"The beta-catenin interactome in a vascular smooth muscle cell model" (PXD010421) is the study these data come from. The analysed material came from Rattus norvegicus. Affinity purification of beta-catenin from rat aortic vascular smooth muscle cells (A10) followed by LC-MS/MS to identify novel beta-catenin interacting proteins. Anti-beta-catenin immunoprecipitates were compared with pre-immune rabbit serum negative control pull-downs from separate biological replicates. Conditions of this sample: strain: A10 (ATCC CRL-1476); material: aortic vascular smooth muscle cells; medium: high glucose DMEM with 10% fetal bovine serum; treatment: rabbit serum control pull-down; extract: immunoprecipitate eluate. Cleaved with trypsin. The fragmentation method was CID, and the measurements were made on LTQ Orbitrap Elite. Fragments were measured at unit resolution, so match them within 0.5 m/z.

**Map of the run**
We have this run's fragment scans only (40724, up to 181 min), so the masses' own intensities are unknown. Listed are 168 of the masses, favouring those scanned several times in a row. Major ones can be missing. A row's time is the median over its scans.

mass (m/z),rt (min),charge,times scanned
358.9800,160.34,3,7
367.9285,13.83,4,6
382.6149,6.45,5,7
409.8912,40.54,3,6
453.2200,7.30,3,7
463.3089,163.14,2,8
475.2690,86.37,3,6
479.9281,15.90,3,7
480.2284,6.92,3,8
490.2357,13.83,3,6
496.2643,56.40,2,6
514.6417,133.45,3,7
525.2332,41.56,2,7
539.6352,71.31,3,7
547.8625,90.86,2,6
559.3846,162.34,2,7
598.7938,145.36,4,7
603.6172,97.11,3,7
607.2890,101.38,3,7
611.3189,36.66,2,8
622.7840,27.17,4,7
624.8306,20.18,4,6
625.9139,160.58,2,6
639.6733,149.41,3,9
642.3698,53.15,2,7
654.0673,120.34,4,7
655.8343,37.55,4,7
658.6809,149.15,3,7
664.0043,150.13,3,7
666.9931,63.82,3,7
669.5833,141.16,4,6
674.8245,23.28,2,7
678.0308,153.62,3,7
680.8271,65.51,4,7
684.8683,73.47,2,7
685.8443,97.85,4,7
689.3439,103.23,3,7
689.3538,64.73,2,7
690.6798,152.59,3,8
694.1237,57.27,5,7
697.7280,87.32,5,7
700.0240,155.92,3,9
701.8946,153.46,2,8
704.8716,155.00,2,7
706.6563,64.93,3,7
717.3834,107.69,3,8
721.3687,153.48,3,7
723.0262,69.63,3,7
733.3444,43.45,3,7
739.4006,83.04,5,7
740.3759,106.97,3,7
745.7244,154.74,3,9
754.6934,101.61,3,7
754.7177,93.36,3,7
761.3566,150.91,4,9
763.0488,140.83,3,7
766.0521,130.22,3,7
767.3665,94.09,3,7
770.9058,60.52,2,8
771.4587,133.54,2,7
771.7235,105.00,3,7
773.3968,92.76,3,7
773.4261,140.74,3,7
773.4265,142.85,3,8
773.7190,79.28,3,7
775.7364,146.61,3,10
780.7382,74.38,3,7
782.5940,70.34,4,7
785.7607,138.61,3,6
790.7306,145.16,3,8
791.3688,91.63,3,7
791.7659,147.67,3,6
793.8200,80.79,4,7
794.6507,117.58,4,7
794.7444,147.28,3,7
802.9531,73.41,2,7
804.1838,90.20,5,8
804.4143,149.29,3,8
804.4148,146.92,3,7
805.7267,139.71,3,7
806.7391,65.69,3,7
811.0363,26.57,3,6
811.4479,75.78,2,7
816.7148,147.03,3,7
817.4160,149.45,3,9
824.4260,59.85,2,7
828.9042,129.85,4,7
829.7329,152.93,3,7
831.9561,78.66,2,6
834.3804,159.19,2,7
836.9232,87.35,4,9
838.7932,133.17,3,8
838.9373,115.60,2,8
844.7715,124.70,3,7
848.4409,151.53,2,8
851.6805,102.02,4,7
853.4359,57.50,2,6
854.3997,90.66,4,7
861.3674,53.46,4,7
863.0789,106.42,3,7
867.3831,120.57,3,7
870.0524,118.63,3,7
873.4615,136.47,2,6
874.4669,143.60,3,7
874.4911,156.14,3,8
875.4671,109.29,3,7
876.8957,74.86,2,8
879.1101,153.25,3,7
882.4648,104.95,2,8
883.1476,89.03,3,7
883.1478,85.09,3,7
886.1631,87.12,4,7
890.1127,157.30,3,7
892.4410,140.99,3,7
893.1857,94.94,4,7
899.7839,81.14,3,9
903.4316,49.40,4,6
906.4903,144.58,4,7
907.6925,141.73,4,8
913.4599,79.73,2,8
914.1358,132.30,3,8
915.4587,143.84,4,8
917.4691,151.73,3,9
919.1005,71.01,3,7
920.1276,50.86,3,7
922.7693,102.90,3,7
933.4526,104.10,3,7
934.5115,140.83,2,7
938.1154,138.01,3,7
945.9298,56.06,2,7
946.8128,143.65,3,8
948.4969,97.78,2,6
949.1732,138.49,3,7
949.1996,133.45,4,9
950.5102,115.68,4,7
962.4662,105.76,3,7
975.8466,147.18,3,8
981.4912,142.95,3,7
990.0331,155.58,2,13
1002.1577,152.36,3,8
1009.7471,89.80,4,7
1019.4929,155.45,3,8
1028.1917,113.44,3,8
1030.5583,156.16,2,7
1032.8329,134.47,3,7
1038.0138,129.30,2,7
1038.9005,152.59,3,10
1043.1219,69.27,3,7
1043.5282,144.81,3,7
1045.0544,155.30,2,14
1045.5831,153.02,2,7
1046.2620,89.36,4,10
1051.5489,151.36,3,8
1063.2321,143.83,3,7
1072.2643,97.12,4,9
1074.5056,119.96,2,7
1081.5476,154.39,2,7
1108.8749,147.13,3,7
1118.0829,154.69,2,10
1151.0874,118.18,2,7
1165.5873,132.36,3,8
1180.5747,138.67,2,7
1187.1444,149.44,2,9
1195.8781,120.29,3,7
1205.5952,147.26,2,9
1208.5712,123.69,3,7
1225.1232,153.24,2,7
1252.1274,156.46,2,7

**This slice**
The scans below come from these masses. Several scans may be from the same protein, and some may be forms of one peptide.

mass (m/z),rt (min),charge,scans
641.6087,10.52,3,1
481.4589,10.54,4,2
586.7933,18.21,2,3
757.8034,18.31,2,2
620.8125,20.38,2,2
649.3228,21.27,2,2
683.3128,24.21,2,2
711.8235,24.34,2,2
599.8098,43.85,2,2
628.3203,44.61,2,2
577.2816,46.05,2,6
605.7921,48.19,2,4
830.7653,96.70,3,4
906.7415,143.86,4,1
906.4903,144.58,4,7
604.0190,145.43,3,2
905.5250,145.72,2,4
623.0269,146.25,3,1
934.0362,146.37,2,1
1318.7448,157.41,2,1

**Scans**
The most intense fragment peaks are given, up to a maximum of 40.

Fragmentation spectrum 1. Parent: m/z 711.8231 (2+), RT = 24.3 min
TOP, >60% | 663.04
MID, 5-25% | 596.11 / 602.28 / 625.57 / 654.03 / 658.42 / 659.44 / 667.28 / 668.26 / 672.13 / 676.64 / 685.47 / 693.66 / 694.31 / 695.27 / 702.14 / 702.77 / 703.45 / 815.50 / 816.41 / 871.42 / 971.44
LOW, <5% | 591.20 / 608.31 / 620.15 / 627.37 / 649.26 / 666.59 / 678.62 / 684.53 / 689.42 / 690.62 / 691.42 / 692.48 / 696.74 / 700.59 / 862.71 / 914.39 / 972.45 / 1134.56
Peak identities: 627.37 -> y5 | 815.50 -> y7 +TS | 914.39 -> y8 +V | 971.44 -> y9 +G | 1134.56 -> y10 +Y | 608.31 -> b6 | 702.77 -> prec-H2O^2 | 816.41 -> y7 iso1 | 972.45 -> y9 iso1
Candidates:
1. (cam)-GSSYGVTSTESYK (35%)
Source protein: RNA-binding protein 10 (Rbm10, P70501), if the peptide is right

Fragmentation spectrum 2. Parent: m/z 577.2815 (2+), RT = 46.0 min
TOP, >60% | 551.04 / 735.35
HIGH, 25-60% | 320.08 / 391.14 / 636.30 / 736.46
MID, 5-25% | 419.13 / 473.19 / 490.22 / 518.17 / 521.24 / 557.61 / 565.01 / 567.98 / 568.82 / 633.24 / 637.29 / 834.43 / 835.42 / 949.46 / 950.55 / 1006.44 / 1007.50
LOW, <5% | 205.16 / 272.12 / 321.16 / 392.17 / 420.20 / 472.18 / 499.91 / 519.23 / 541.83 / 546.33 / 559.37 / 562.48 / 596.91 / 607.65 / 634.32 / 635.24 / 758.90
Peak identities: 521.24 -> y4 | 636.30 -> y5 +D | 735.35 -> y6 +V | 834.43 -> y7 +V | 949.46 -> y8 +D | 1006.44 -> y9 +G | 205.16 -> b2 +FG | 320.08 -> b3 +D | 419.13 -> b4 +V | 518.17 -> b5 +V | 633.24 -> b6 +D | 391.14 -> a4 | 490.22 -> a5 | 567.98 -> prec-H2O^2 | 420.20 -> b4 iso1 | 519.23 -> b5 iso1 | 634.32 -> b6 iso1 | 637.29 -> y5 iso1 | 736.46 -> y6 iso1 | 835.42 -> y7 iso1 | 950.55 -> y8 iso1
Candidates:
1. FGDVVDC(cam)TLK (99%)
Source protein: Heterogeneous nuclear ribonucleoprotein D0 (Hnrnpd, Q9JJ54)

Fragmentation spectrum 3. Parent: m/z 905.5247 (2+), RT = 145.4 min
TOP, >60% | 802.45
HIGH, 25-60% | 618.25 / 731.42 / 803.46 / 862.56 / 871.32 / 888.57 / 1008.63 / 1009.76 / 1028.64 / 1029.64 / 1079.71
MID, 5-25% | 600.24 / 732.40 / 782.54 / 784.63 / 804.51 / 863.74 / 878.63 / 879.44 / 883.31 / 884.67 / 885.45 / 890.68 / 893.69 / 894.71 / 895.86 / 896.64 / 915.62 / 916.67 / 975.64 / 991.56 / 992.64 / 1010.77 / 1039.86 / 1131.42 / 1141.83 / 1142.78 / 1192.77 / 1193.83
Peak identities: 618.25 -> y5 | 731.42 -> y6 +L | 802.45 -> y7 +A | 915.62 -> y8 +I | 1028.64 -> y9 +L | 1141.83 -> y10 +I | 782.54 -> b7 | 1008.63 -> b9 +LI | 1079.71 -> b10 +A | 1192.77 -> b11 +L | 878.63 -> b8-NH3 | 991.56 -> b9-NH3 | 732.40 -> y6 iso1 | 803.46 -> y7 iso1 | 879.44 -> b8-NH3 iso1 | 1009.76 -> b9 iso1 | 1029.64 -> y9 iso1 | 1142.78 -> y10 iso1
Candidates:
1. VNINDIILIALNTDLR (90%)
Source protein: Tudor domain-containing protein 3 (Tdrd3, A0A8I6A6B7)

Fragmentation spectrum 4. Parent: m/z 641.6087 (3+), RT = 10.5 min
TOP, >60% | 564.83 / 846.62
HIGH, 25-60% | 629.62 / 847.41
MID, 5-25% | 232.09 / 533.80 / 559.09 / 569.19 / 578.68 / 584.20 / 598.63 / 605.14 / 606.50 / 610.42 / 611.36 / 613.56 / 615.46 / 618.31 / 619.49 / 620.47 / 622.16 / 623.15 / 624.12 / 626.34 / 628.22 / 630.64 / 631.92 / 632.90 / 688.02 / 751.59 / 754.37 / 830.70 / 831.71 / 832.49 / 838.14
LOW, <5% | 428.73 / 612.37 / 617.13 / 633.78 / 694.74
Peak identities: 569.19 -> y4 | 754.37 -> y6 +GQ | 533.80 -> y9^2 +PSQ | 619.49 -> y11^2 +GN | 688.02 -> y12^2 +H | 846.62 -> y15^2 +PGY | 564.83 -> y15^3 | 232.09 -> b2 +C(cam)A | 610.42 -> y11-H2O^2
Candidates:
1. C(cam)APGYHGNPSQGQPC(cam)HR (90%)
Source protein: Heparan sulfate proteoglycan 2 (Hspg2, F1LTJ5)

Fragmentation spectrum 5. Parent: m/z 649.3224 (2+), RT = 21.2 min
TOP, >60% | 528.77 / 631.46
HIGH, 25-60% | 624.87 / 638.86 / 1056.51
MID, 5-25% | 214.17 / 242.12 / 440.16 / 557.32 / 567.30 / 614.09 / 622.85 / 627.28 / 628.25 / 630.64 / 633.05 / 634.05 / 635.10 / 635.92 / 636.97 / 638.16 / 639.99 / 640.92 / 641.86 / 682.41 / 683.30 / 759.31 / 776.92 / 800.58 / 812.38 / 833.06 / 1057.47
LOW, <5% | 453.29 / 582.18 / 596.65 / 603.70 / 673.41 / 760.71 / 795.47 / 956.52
Peak identities: no ion series assigned
Candidates: unassigned

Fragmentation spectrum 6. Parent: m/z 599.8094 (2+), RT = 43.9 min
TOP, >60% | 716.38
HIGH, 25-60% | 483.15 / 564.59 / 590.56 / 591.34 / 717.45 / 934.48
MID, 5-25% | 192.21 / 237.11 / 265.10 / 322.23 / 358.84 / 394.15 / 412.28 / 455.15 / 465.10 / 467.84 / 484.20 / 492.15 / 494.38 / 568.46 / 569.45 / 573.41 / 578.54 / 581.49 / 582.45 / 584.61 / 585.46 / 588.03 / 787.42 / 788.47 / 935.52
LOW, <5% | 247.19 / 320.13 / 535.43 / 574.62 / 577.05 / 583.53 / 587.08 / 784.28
Peak identities: 716.38 -> y7 | 358.84 -> y7^2 | 787.42 -> y8 +A | 934.48 -> y9 +F | 467.84 -> y9^2 | 265.10 -> b2 +YT | 412.28 -> b3 +F | 483.15 -> b4 +A | 247.19 -> b2-H2O | 394.15 -> b3-H2O | 465.10 -> b4-H2O | 237.11 -> a2 | 455.15 -> a4 | 590.56 -> prec-H2O^2 | 484.20 -> b4 iso1 | 717.45 -> y7 iso1 | 788.47 -> y8 iso1 | 935.52 -> y9 iso1
Candidates:
1. YTFAPSASLNK (90%)
Source protein: PDZ and LIM domain protein 7 (Pdlim7, Q9Z1Z9)

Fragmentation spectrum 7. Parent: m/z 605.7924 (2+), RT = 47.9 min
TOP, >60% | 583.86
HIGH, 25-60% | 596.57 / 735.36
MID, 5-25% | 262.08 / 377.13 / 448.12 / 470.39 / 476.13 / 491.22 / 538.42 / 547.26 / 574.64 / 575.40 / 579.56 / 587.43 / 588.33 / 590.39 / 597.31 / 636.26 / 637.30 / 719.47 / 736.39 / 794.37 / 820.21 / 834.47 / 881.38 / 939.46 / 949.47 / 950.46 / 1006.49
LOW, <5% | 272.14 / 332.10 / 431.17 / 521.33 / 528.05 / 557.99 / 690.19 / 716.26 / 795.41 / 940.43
Against scan 2, the neutral mass is about 57.02 Da heavier. The peaks in common include that scan's y4, y5, y6, y7, y8 and y9. Moved by the same mass: that scan's b2 to 262.08, b3 to 377.13, b4 to 476.13, b5 to 575.40, b6 to 690.19.
Peak identities: 521.33 -> y4 | 636.26 -> y5 +D | 735.36 -> y6 +V | 834.47 -> y7 +V | 949.47 -> y8 +D | 1006.49 -> y9 +G | 262.08 -> b2 +(cam)-FG | 377.13 -> b3 +D | 476.13 -> b4 +V | 575.40 -> b5 +V | 690.19 -> b6 +D | 448.12 -> a4 | 547.26 -> a5 | 596.57 -> prec-H2O^2 | 637.30 -> y5 iso1 | 736.39 -> y6 iso1 | 950.46 -> y8 iso1
Candidates:
1. (cam)-FGDVVDC(cam)TLK (85%)
Source protein: Heterogeneous nuclear ribonucleoprotein D0 (Hnrnpd, Q9JJ54)

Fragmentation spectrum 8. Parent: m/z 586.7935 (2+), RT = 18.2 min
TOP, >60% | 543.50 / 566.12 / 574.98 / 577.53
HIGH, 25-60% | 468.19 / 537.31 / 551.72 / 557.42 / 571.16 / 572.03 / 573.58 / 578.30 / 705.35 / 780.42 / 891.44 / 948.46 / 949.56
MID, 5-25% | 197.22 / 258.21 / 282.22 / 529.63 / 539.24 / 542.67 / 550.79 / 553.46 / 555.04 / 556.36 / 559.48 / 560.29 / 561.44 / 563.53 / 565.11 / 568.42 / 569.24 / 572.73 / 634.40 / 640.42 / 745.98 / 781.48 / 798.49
Peak identities: no ion series assigned
Candidates: unknown

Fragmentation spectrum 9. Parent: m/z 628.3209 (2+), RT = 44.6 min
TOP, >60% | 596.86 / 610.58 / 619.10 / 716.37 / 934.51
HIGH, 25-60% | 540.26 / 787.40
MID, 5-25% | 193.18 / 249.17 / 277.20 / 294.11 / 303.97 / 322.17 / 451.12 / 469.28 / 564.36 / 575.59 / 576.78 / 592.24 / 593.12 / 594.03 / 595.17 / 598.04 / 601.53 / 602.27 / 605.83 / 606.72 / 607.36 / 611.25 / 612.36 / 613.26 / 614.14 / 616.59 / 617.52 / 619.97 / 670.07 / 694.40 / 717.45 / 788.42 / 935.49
Peak identities: 716.37 -> y7 | 787.40 -> y8 +A | 934.51 -> y9 +F | 322.17 -> b2 +(cam)-YT | 469.28 -> b3 +F | 540.26 -> b4 +A | 602.27 -> y6-NH3 | 451.12 -> b3-H2O | 193.18 -> a1 | 294.11 -> a2 | 619.10 -> prec-H2O^2 | 717.45 -> y7 iso1 | 788.42 -> y8 iso1 | 935.49 -> y9 iso1
Candidates:
1. (cam)-YTFAPSASLNK (35%)
Source protein: PDZ and LIM domain protein 7 (Pdlim7, Q9Z1Z9), if the peptide is right

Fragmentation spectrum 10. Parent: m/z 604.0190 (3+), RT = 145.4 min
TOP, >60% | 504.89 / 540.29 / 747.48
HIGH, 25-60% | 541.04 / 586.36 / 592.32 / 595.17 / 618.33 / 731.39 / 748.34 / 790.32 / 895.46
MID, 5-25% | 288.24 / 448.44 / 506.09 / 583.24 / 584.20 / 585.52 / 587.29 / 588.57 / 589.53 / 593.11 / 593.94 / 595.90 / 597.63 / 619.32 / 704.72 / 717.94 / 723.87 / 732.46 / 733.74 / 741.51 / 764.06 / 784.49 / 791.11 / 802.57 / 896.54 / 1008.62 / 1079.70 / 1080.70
Same neutral mass as scan 3, at another charge and at about the same time. Recurring here: that scan's b9, b10, y5, y6 and y7.
Peak identities: 288.24 -> y2 +LR | 618.33 -> y5 +NTD | 731.39 -> y6 +L | 802.57 -> y7 +A | 895.46 -> b8 | 448.44 -> b8^2 | 1008.62 -> b9 +I | 504.89 -> b9^2 | 1079.70 -> b10 +A | 540.29 -> b10^2 | 704.72 -> b13^2 +LNT | 784.49 -> y7-H2O | 619.32 -> y5 iso1 | 732.46 -> y6 iso1 | 896.54 -> b8 iso1 | 1080.70 -> b10 iso1
Candidates:
1. VNINDIILIALNTDLR (90%)
Source protein: Tudor domain-containing protein 3 (Tdrd3, A0A8I6A6B7)

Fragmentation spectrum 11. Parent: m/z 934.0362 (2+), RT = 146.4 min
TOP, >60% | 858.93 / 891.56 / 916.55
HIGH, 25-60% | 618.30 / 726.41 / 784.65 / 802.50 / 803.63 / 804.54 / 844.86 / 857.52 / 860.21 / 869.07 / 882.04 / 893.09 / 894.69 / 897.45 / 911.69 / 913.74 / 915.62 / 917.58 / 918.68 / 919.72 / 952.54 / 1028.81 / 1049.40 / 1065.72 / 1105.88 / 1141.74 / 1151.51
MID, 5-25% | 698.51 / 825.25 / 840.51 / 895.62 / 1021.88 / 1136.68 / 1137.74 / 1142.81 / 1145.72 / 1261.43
Peak identities: 618.30 -> y5 | 802.50 -> y7 +AL | 915.62 -> y8 +I | 1028.81 -> y9 +L | 1141.74 -> y10 +I | 726.41 -> b6 | 952.54 -> b8 +IL | 1065.72 -> b9 +I | 1136.68 -> b10 +A | 698.51 -> a6 | 803.63 -> y7 iso1 | 1142.81 -> y10 iso1
Candidates:
1. (cam)-VNINDIILIALNTDLR (35%)
Source protein: Tudor domain-containing protein 3 (Tdrd3, A0A8I6A6B7), if the peptide is right

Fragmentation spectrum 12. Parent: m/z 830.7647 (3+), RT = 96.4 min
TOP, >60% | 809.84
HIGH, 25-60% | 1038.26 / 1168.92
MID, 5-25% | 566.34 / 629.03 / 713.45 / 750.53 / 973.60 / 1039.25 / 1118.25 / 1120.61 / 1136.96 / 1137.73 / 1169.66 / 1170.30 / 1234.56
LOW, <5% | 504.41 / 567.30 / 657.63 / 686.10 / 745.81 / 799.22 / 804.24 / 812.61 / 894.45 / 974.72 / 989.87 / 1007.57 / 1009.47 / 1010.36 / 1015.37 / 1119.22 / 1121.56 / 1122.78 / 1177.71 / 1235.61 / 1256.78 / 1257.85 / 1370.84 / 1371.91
Peak identities: 799.22 -> y13^2 | 894.45 -> b8
Candidates:
1. GFNLC(cam)AAC(cam)LLHILWTFTLSPR (90%)
Source protein: Vomeronasal type-1 receptor 96 (Vom1r96, Q5J3L4) (or a close relative)

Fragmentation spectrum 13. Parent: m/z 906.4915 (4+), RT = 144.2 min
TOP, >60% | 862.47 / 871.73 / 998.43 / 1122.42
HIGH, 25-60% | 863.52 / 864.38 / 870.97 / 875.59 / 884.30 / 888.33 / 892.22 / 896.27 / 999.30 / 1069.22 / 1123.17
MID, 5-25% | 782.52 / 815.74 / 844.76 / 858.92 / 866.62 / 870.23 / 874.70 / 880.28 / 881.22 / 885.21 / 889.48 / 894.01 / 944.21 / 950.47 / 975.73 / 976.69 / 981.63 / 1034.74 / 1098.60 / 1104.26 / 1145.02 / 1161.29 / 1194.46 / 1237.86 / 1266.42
Peak identities: 862.47 -> y8 | 975.73 -> y9 +L | 875.59 -> y17^2 | 981.63 -> y19^2 +IV | 1145.02 -> y22^2 +VNL | 1194.46 -> y23^2 +V | 1237.86 -> y24^2 +S | 892.22 -> y26^3 +AQ | 944.21 -> y28^3 +GV | 998.43 -> y29^3 +Y | 1098.60 -> y32^3 +SNV | 950.47 -> b9 | 888.33 -> b17^2 | 1034.74 -> b20^2 +VHG | 863.52 -> y8 iso1
Candidates:
1. C(cam)VASNVYGVAQSVVNLIVHGPPTVSVLPEGPVHVK (90%)
Source protein: Heparan sulfate proteoglycan 2 (Hspg2, F1LTJ5)

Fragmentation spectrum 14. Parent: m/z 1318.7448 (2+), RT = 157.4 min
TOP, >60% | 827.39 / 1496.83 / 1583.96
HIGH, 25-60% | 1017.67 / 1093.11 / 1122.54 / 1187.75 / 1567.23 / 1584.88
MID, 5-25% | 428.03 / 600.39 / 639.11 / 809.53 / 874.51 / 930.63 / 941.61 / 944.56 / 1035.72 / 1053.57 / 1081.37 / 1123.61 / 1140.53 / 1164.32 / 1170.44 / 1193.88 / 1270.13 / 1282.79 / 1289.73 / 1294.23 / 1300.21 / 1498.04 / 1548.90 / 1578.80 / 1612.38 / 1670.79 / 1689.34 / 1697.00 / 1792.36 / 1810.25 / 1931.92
Peak identities: 930.63 -> y10 | 1017.67 -> y11 +S | 1187.75 -> y13 +VA | 1496.83 -> y16 +PLV | 1583.96 -> y17 +S | 1697.00 -> y18 +L | 1810.25 -> y19 +L | 600.39 -> b5 | 827.39 -> b7 +NI | 1053.57 -> b9 +LL | 1140.53 -> b10 +S | 1548.90 -> b14 | 809.53 -> b7-H2O | 1035.72 -> b9-H2O | 1122.54 -> b10-H2O | 1584.88 -> y17 iso1
Candidates:
1. (cam)-DQAVENILLSPLVVASSLGLVSLGGK (20%)
2. D(cam)QAVENILLSPLVVASSLGLVSLGGK (5%)
3. DQAVE(cam)NILLSPLVVASSLGLVSLGGK (5%)
These differ only in where the modification sits.
Source protein: Serpin H1 (Serpinh1, P29457), if the peptide is right

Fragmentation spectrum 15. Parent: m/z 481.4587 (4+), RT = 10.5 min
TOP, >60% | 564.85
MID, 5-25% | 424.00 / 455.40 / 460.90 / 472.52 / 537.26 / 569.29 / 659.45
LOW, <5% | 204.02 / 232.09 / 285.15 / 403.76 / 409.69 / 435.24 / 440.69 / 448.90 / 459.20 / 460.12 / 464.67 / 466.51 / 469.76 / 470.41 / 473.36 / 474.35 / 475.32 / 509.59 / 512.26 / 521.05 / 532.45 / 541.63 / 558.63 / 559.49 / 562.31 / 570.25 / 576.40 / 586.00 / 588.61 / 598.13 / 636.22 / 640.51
The same neutral mass as scan 4, at another charge and at about the same time. Shared peaks include that scan's b2, y4 and y15^3.
Peak identities: 472.52 -> y3 +C(cam)HR | 569.29 -> y4 +P | 564.85 -> y15^3 | 232.09 -> b2 +C(cam)A | 570.25 -> y4 iso1
Candidates:
1. C(cam)APGYHGNPSQGQPC(cam)HR (90%)
Source protein: Heparan sulfate proteoglycan 2 (Hspg2, F1LTJ5)

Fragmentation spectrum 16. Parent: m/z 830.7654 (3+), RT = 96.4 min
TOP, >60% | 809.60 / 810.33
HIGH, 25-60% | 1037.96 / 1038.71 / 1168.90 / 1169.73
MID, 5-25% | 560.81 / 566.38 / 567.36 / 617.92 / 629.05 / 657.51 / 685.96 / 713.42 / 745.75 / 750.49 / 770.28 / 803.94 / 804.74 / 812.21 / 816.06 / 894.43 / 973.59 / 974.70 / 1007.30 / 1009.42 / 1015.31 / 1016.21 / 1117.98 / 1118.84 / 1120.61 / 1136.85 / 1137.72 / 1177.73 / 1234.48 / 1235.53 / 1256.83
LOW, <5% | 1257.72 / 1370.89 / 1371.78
Peak identities: 894.43 -> b8 | 629.05 -> b11^2 +LLH | 1007.30 -> b9 or y8 | 1120.61 -> y9 or b10
Candidates:
1. GFNLC(cam)AAC(cam)LLHILWTFTLSPR (45%)
2. QPVPASLGPTNPPPPPSTGPPSSTLP (10%)
Another sequence also explains some of the peaks.
Source protein: Vomeronasal type-1 receptor 96 (Vom1r96, Q5J3L4) (or a close relative), if the peptide is right

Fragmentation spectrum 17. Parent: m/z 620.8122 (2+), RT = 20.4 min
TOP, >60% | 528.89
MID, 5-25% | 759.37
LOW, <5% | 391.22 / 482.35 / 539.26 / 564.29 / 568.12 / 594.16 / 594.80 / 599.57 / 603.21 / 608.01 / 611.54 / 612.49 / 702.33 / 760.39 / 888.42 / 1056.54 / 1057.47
Peak identities: 391.22 -> y3 +SER | 702.33 -> y6 +PDV | 759.37 -> y7 +G | 1056.54 -> y10 +PAE | 528.89 -> y10^2 | 564.29 -> y11^2 +A | 482.35 -> b5 | 539.26 -> b6 +G | 760.39 -> y7 iso1 | 1057.47 -> y10 iso1
Candidates:
1. IAPAEGPDVSER (99%)
Source protein: Insulin-like growth factor 2 mRNA-binding protein 2 (Igf2bp2, A6JS60)

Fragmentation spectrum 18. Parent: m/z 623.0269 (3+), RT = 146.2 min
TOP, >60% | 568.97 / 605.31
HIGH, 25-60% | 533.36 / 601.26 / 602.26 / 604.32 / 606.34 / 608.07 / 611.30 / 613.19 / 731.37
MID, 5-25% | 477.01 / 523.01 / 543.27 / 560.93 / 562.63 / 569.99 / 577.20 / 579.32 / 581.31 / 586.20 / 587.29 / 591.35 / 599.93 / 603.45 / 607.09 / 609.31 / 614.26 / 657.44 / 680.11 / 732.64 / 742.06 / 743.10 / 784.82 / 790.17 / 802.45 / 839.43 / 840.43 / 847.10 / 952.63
Peak identities: 731.37 -> y6 | 802.45 -> y7 +A | 613.19 -> b5 | 839.43 -> b7 +II | 952.63 -> b8 +L | 477.01 -> b8^2 | 533.36 -> b9^2 +I | 568.97 -> b10^2 +A | 601.26 -> y5-NH3 | 847.10 -> b15^2 or y15-H2O^2 | 614.26 -> b5 iso1
Candidates:
1. (cam)-VNINDIILIALNTDLR (30%)
Source protein: Tudor domain-containing protein 3 (Tdrd3, A0A8I6A6B7), if the peptide is right

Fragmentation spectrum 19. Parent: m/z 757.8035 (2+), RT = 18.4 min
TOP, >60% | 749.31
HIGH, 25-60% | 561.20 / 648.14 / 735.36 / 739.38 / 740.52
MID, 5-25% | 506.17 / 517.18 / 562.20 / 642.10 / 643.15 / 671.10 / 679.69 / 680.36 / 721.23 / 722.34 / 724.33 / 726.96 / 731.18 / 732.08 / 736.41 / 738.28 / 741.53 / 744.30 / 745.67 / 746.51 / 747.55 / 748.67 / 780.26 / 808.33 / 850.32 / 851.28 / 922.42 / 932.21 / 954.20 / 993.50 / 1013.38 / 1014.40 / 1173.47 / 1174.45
Peak identities: 561.20 -> y4 | 648.14 -> y5 +S | 735.36 -> y6 +S | 850.32 -> y7 +D | 1013.38 -> y8 +Y | 1173.47 -> y9 +C(cam) | 780.26 -> b7 | 748.67 -> prec-H2O^2 | 562.20 -> y4 iso1 | 736.41 -> y6 iso1 | 851.28 -> y7 iso1 | 1014.40 -> y8 iso1 | 1174.45 -> y9 iso1
Candidates:
1. GVGQC(cam)YDSSPC(cam)ER (99%)
Source protein: Heparan sulfate proteoglycan 2 (Hspg2, F1LTJ5)

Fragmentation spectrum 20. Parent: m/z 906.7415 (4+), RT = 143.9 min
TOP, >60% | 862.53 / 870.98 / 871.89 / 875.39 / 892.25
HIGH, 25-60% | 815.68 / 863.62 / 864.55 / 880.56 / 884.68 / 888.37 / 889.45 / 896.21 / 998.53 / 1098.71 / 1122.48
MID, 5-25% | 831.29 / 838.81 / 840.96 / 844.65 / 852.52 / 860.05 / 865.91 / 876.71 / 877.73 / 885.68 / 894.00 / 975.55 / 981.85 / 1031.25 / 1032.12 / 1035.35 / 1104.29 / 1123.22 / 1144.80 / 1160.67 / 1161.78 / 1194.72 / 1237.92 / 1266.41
Peak identities: 862.53 -> y8 | 975.55 -> y9 +L | 1161.78 -> y11 +SV | 875.39 -> y17^2 | 981.85 -> y19^2 +IV | 1144.80 -> y22^2 +VNL | 1237.92 -> y24^2 +SV | 998.53 -> y29^3 | 888.37 -> b17^2 | 863.62 -> y8 iso1
Candidates:
1. C(cam)VASNVYGVAQSVVNLIVHGPPTVSVLPEGPVHVK with an M+1 precursor (85%)
Source protein: Heparan sulfate proteoglycan 2 (Hspg2, F1LTJ5)

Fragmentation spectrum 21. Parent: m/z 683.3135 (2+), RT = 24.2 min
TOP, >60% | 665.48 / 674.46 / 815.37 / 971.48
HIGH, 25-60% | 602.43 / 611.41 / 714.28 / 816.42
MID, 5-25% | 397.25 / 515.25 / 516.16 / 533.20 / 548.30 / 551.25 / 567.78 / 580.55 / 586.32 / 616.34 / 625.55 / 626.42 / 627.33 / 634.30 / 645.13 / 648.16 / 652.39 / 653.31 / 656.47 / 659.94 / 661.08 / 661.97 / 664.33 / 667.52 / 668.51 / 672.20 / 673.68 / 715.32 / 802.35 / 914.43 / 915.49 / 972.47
Peak identities: 397.25 -> y3 +SYK | 627.33 -> y5 +TE | 714.28 -> y6 +S | 815.37 -> y7 +T | 914.43 -> y8 +V | 971.48 -> y9 +G | 567.78 -> y10^2 +Y | 611.41 -> y11^2 +S | 551.25 -> b6 | 652.39 -> b7 +T | 602.43 -> y11-H2O^2 | 533.20 -> b6-H2O | 634.30 -> b7-H2O | 674.46 -> prec-H2O^2 | 653.31 -> b7 iso1 | 715.32 -> y6 iso1 | 816.42 -> y7 iso1 | 915.49 -> y8 iso1 | 972.47 -> y9 iso1
Candidates:
1. GSSYGVTSTESYK (99%)
Source protein: RNA-binding protein 10 (Rbm10, P70501)

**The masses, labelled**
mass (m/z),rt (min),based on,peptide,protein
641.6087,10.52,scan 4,C(cam)APGYHGNPSQGQPC(cam)HR,Hspg2
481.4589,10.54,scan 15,C(cam)APGYHGNPSQGQPC(cam)HR,Hspg2
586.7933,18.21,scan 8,unknown,-
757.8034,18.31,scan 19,GVGQC(cam)YDSSPC(cam)ER,Hspg2
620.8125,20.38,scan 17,IAPAEGPDVSER,Igf2bp2
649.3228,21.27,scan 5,unknown,-
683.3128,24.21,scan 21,GSSYGVTSTESYK,Rbm10
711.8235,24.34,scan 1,(cam)-GSSYGVTSTESYK (only a guess),"Rbm10, if the peptide is right"
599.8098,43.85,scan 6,YTFAPSASLNK,Pdlim7
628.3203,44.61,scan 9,(cam)-YTFAPSASLNK (only a guess),"Pdlim7, if the peptide is right"
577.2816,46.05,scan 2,FGDVVDC(cam)TLK,Hnrnpd
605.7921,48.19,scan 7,(cam)-FGDVVDC(cam)TLK,Hnrnpd
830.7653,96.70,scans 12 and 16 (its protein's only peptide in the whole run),GFNLC(cam)AAC(cam)LLHILWTFTLSPR,Vom1r96 (or a close relative) (rests on one peptide)
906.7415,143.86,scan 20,C(cam)VASNVYGVAQSVVNLIVHGPPTVSVLPEGPVHVK with an M+1 precursor,Hspg2
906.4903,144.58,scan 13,C(cam)VASNVYGVAQSVVNLIVHGPPTVSVLPEGPVHVK,Hspg2
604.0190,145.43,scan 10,VNINDIILIALNTDLR,Tdrd3
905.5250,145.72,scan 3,VNINDIILIALNTDLR,Tdrd3
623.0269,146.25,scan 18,(cam)-VNINDIILIALNTDLR (only a guess),"Tdrd3, if the peptide is right"
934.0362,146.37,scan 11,(cam)-VNINDIILIALNTDLR (only a guess),"Tdrd3, if the peptide is right"
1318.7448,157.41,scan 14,(cam)-DQAVENILLSPLVVASSLGLVSLGGK (only a guess),"Serpinh1, if the peptide is right"

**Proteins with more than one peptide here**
- Scans 4, 13, 15, 19 and 20: 3 peptides of Heparan sulfate proteoglycan 2 (Hspg2, F1LTJ5). These scans cover residues 1265-1281, 3104-3138 and 4116-4128 of its 4408 residues.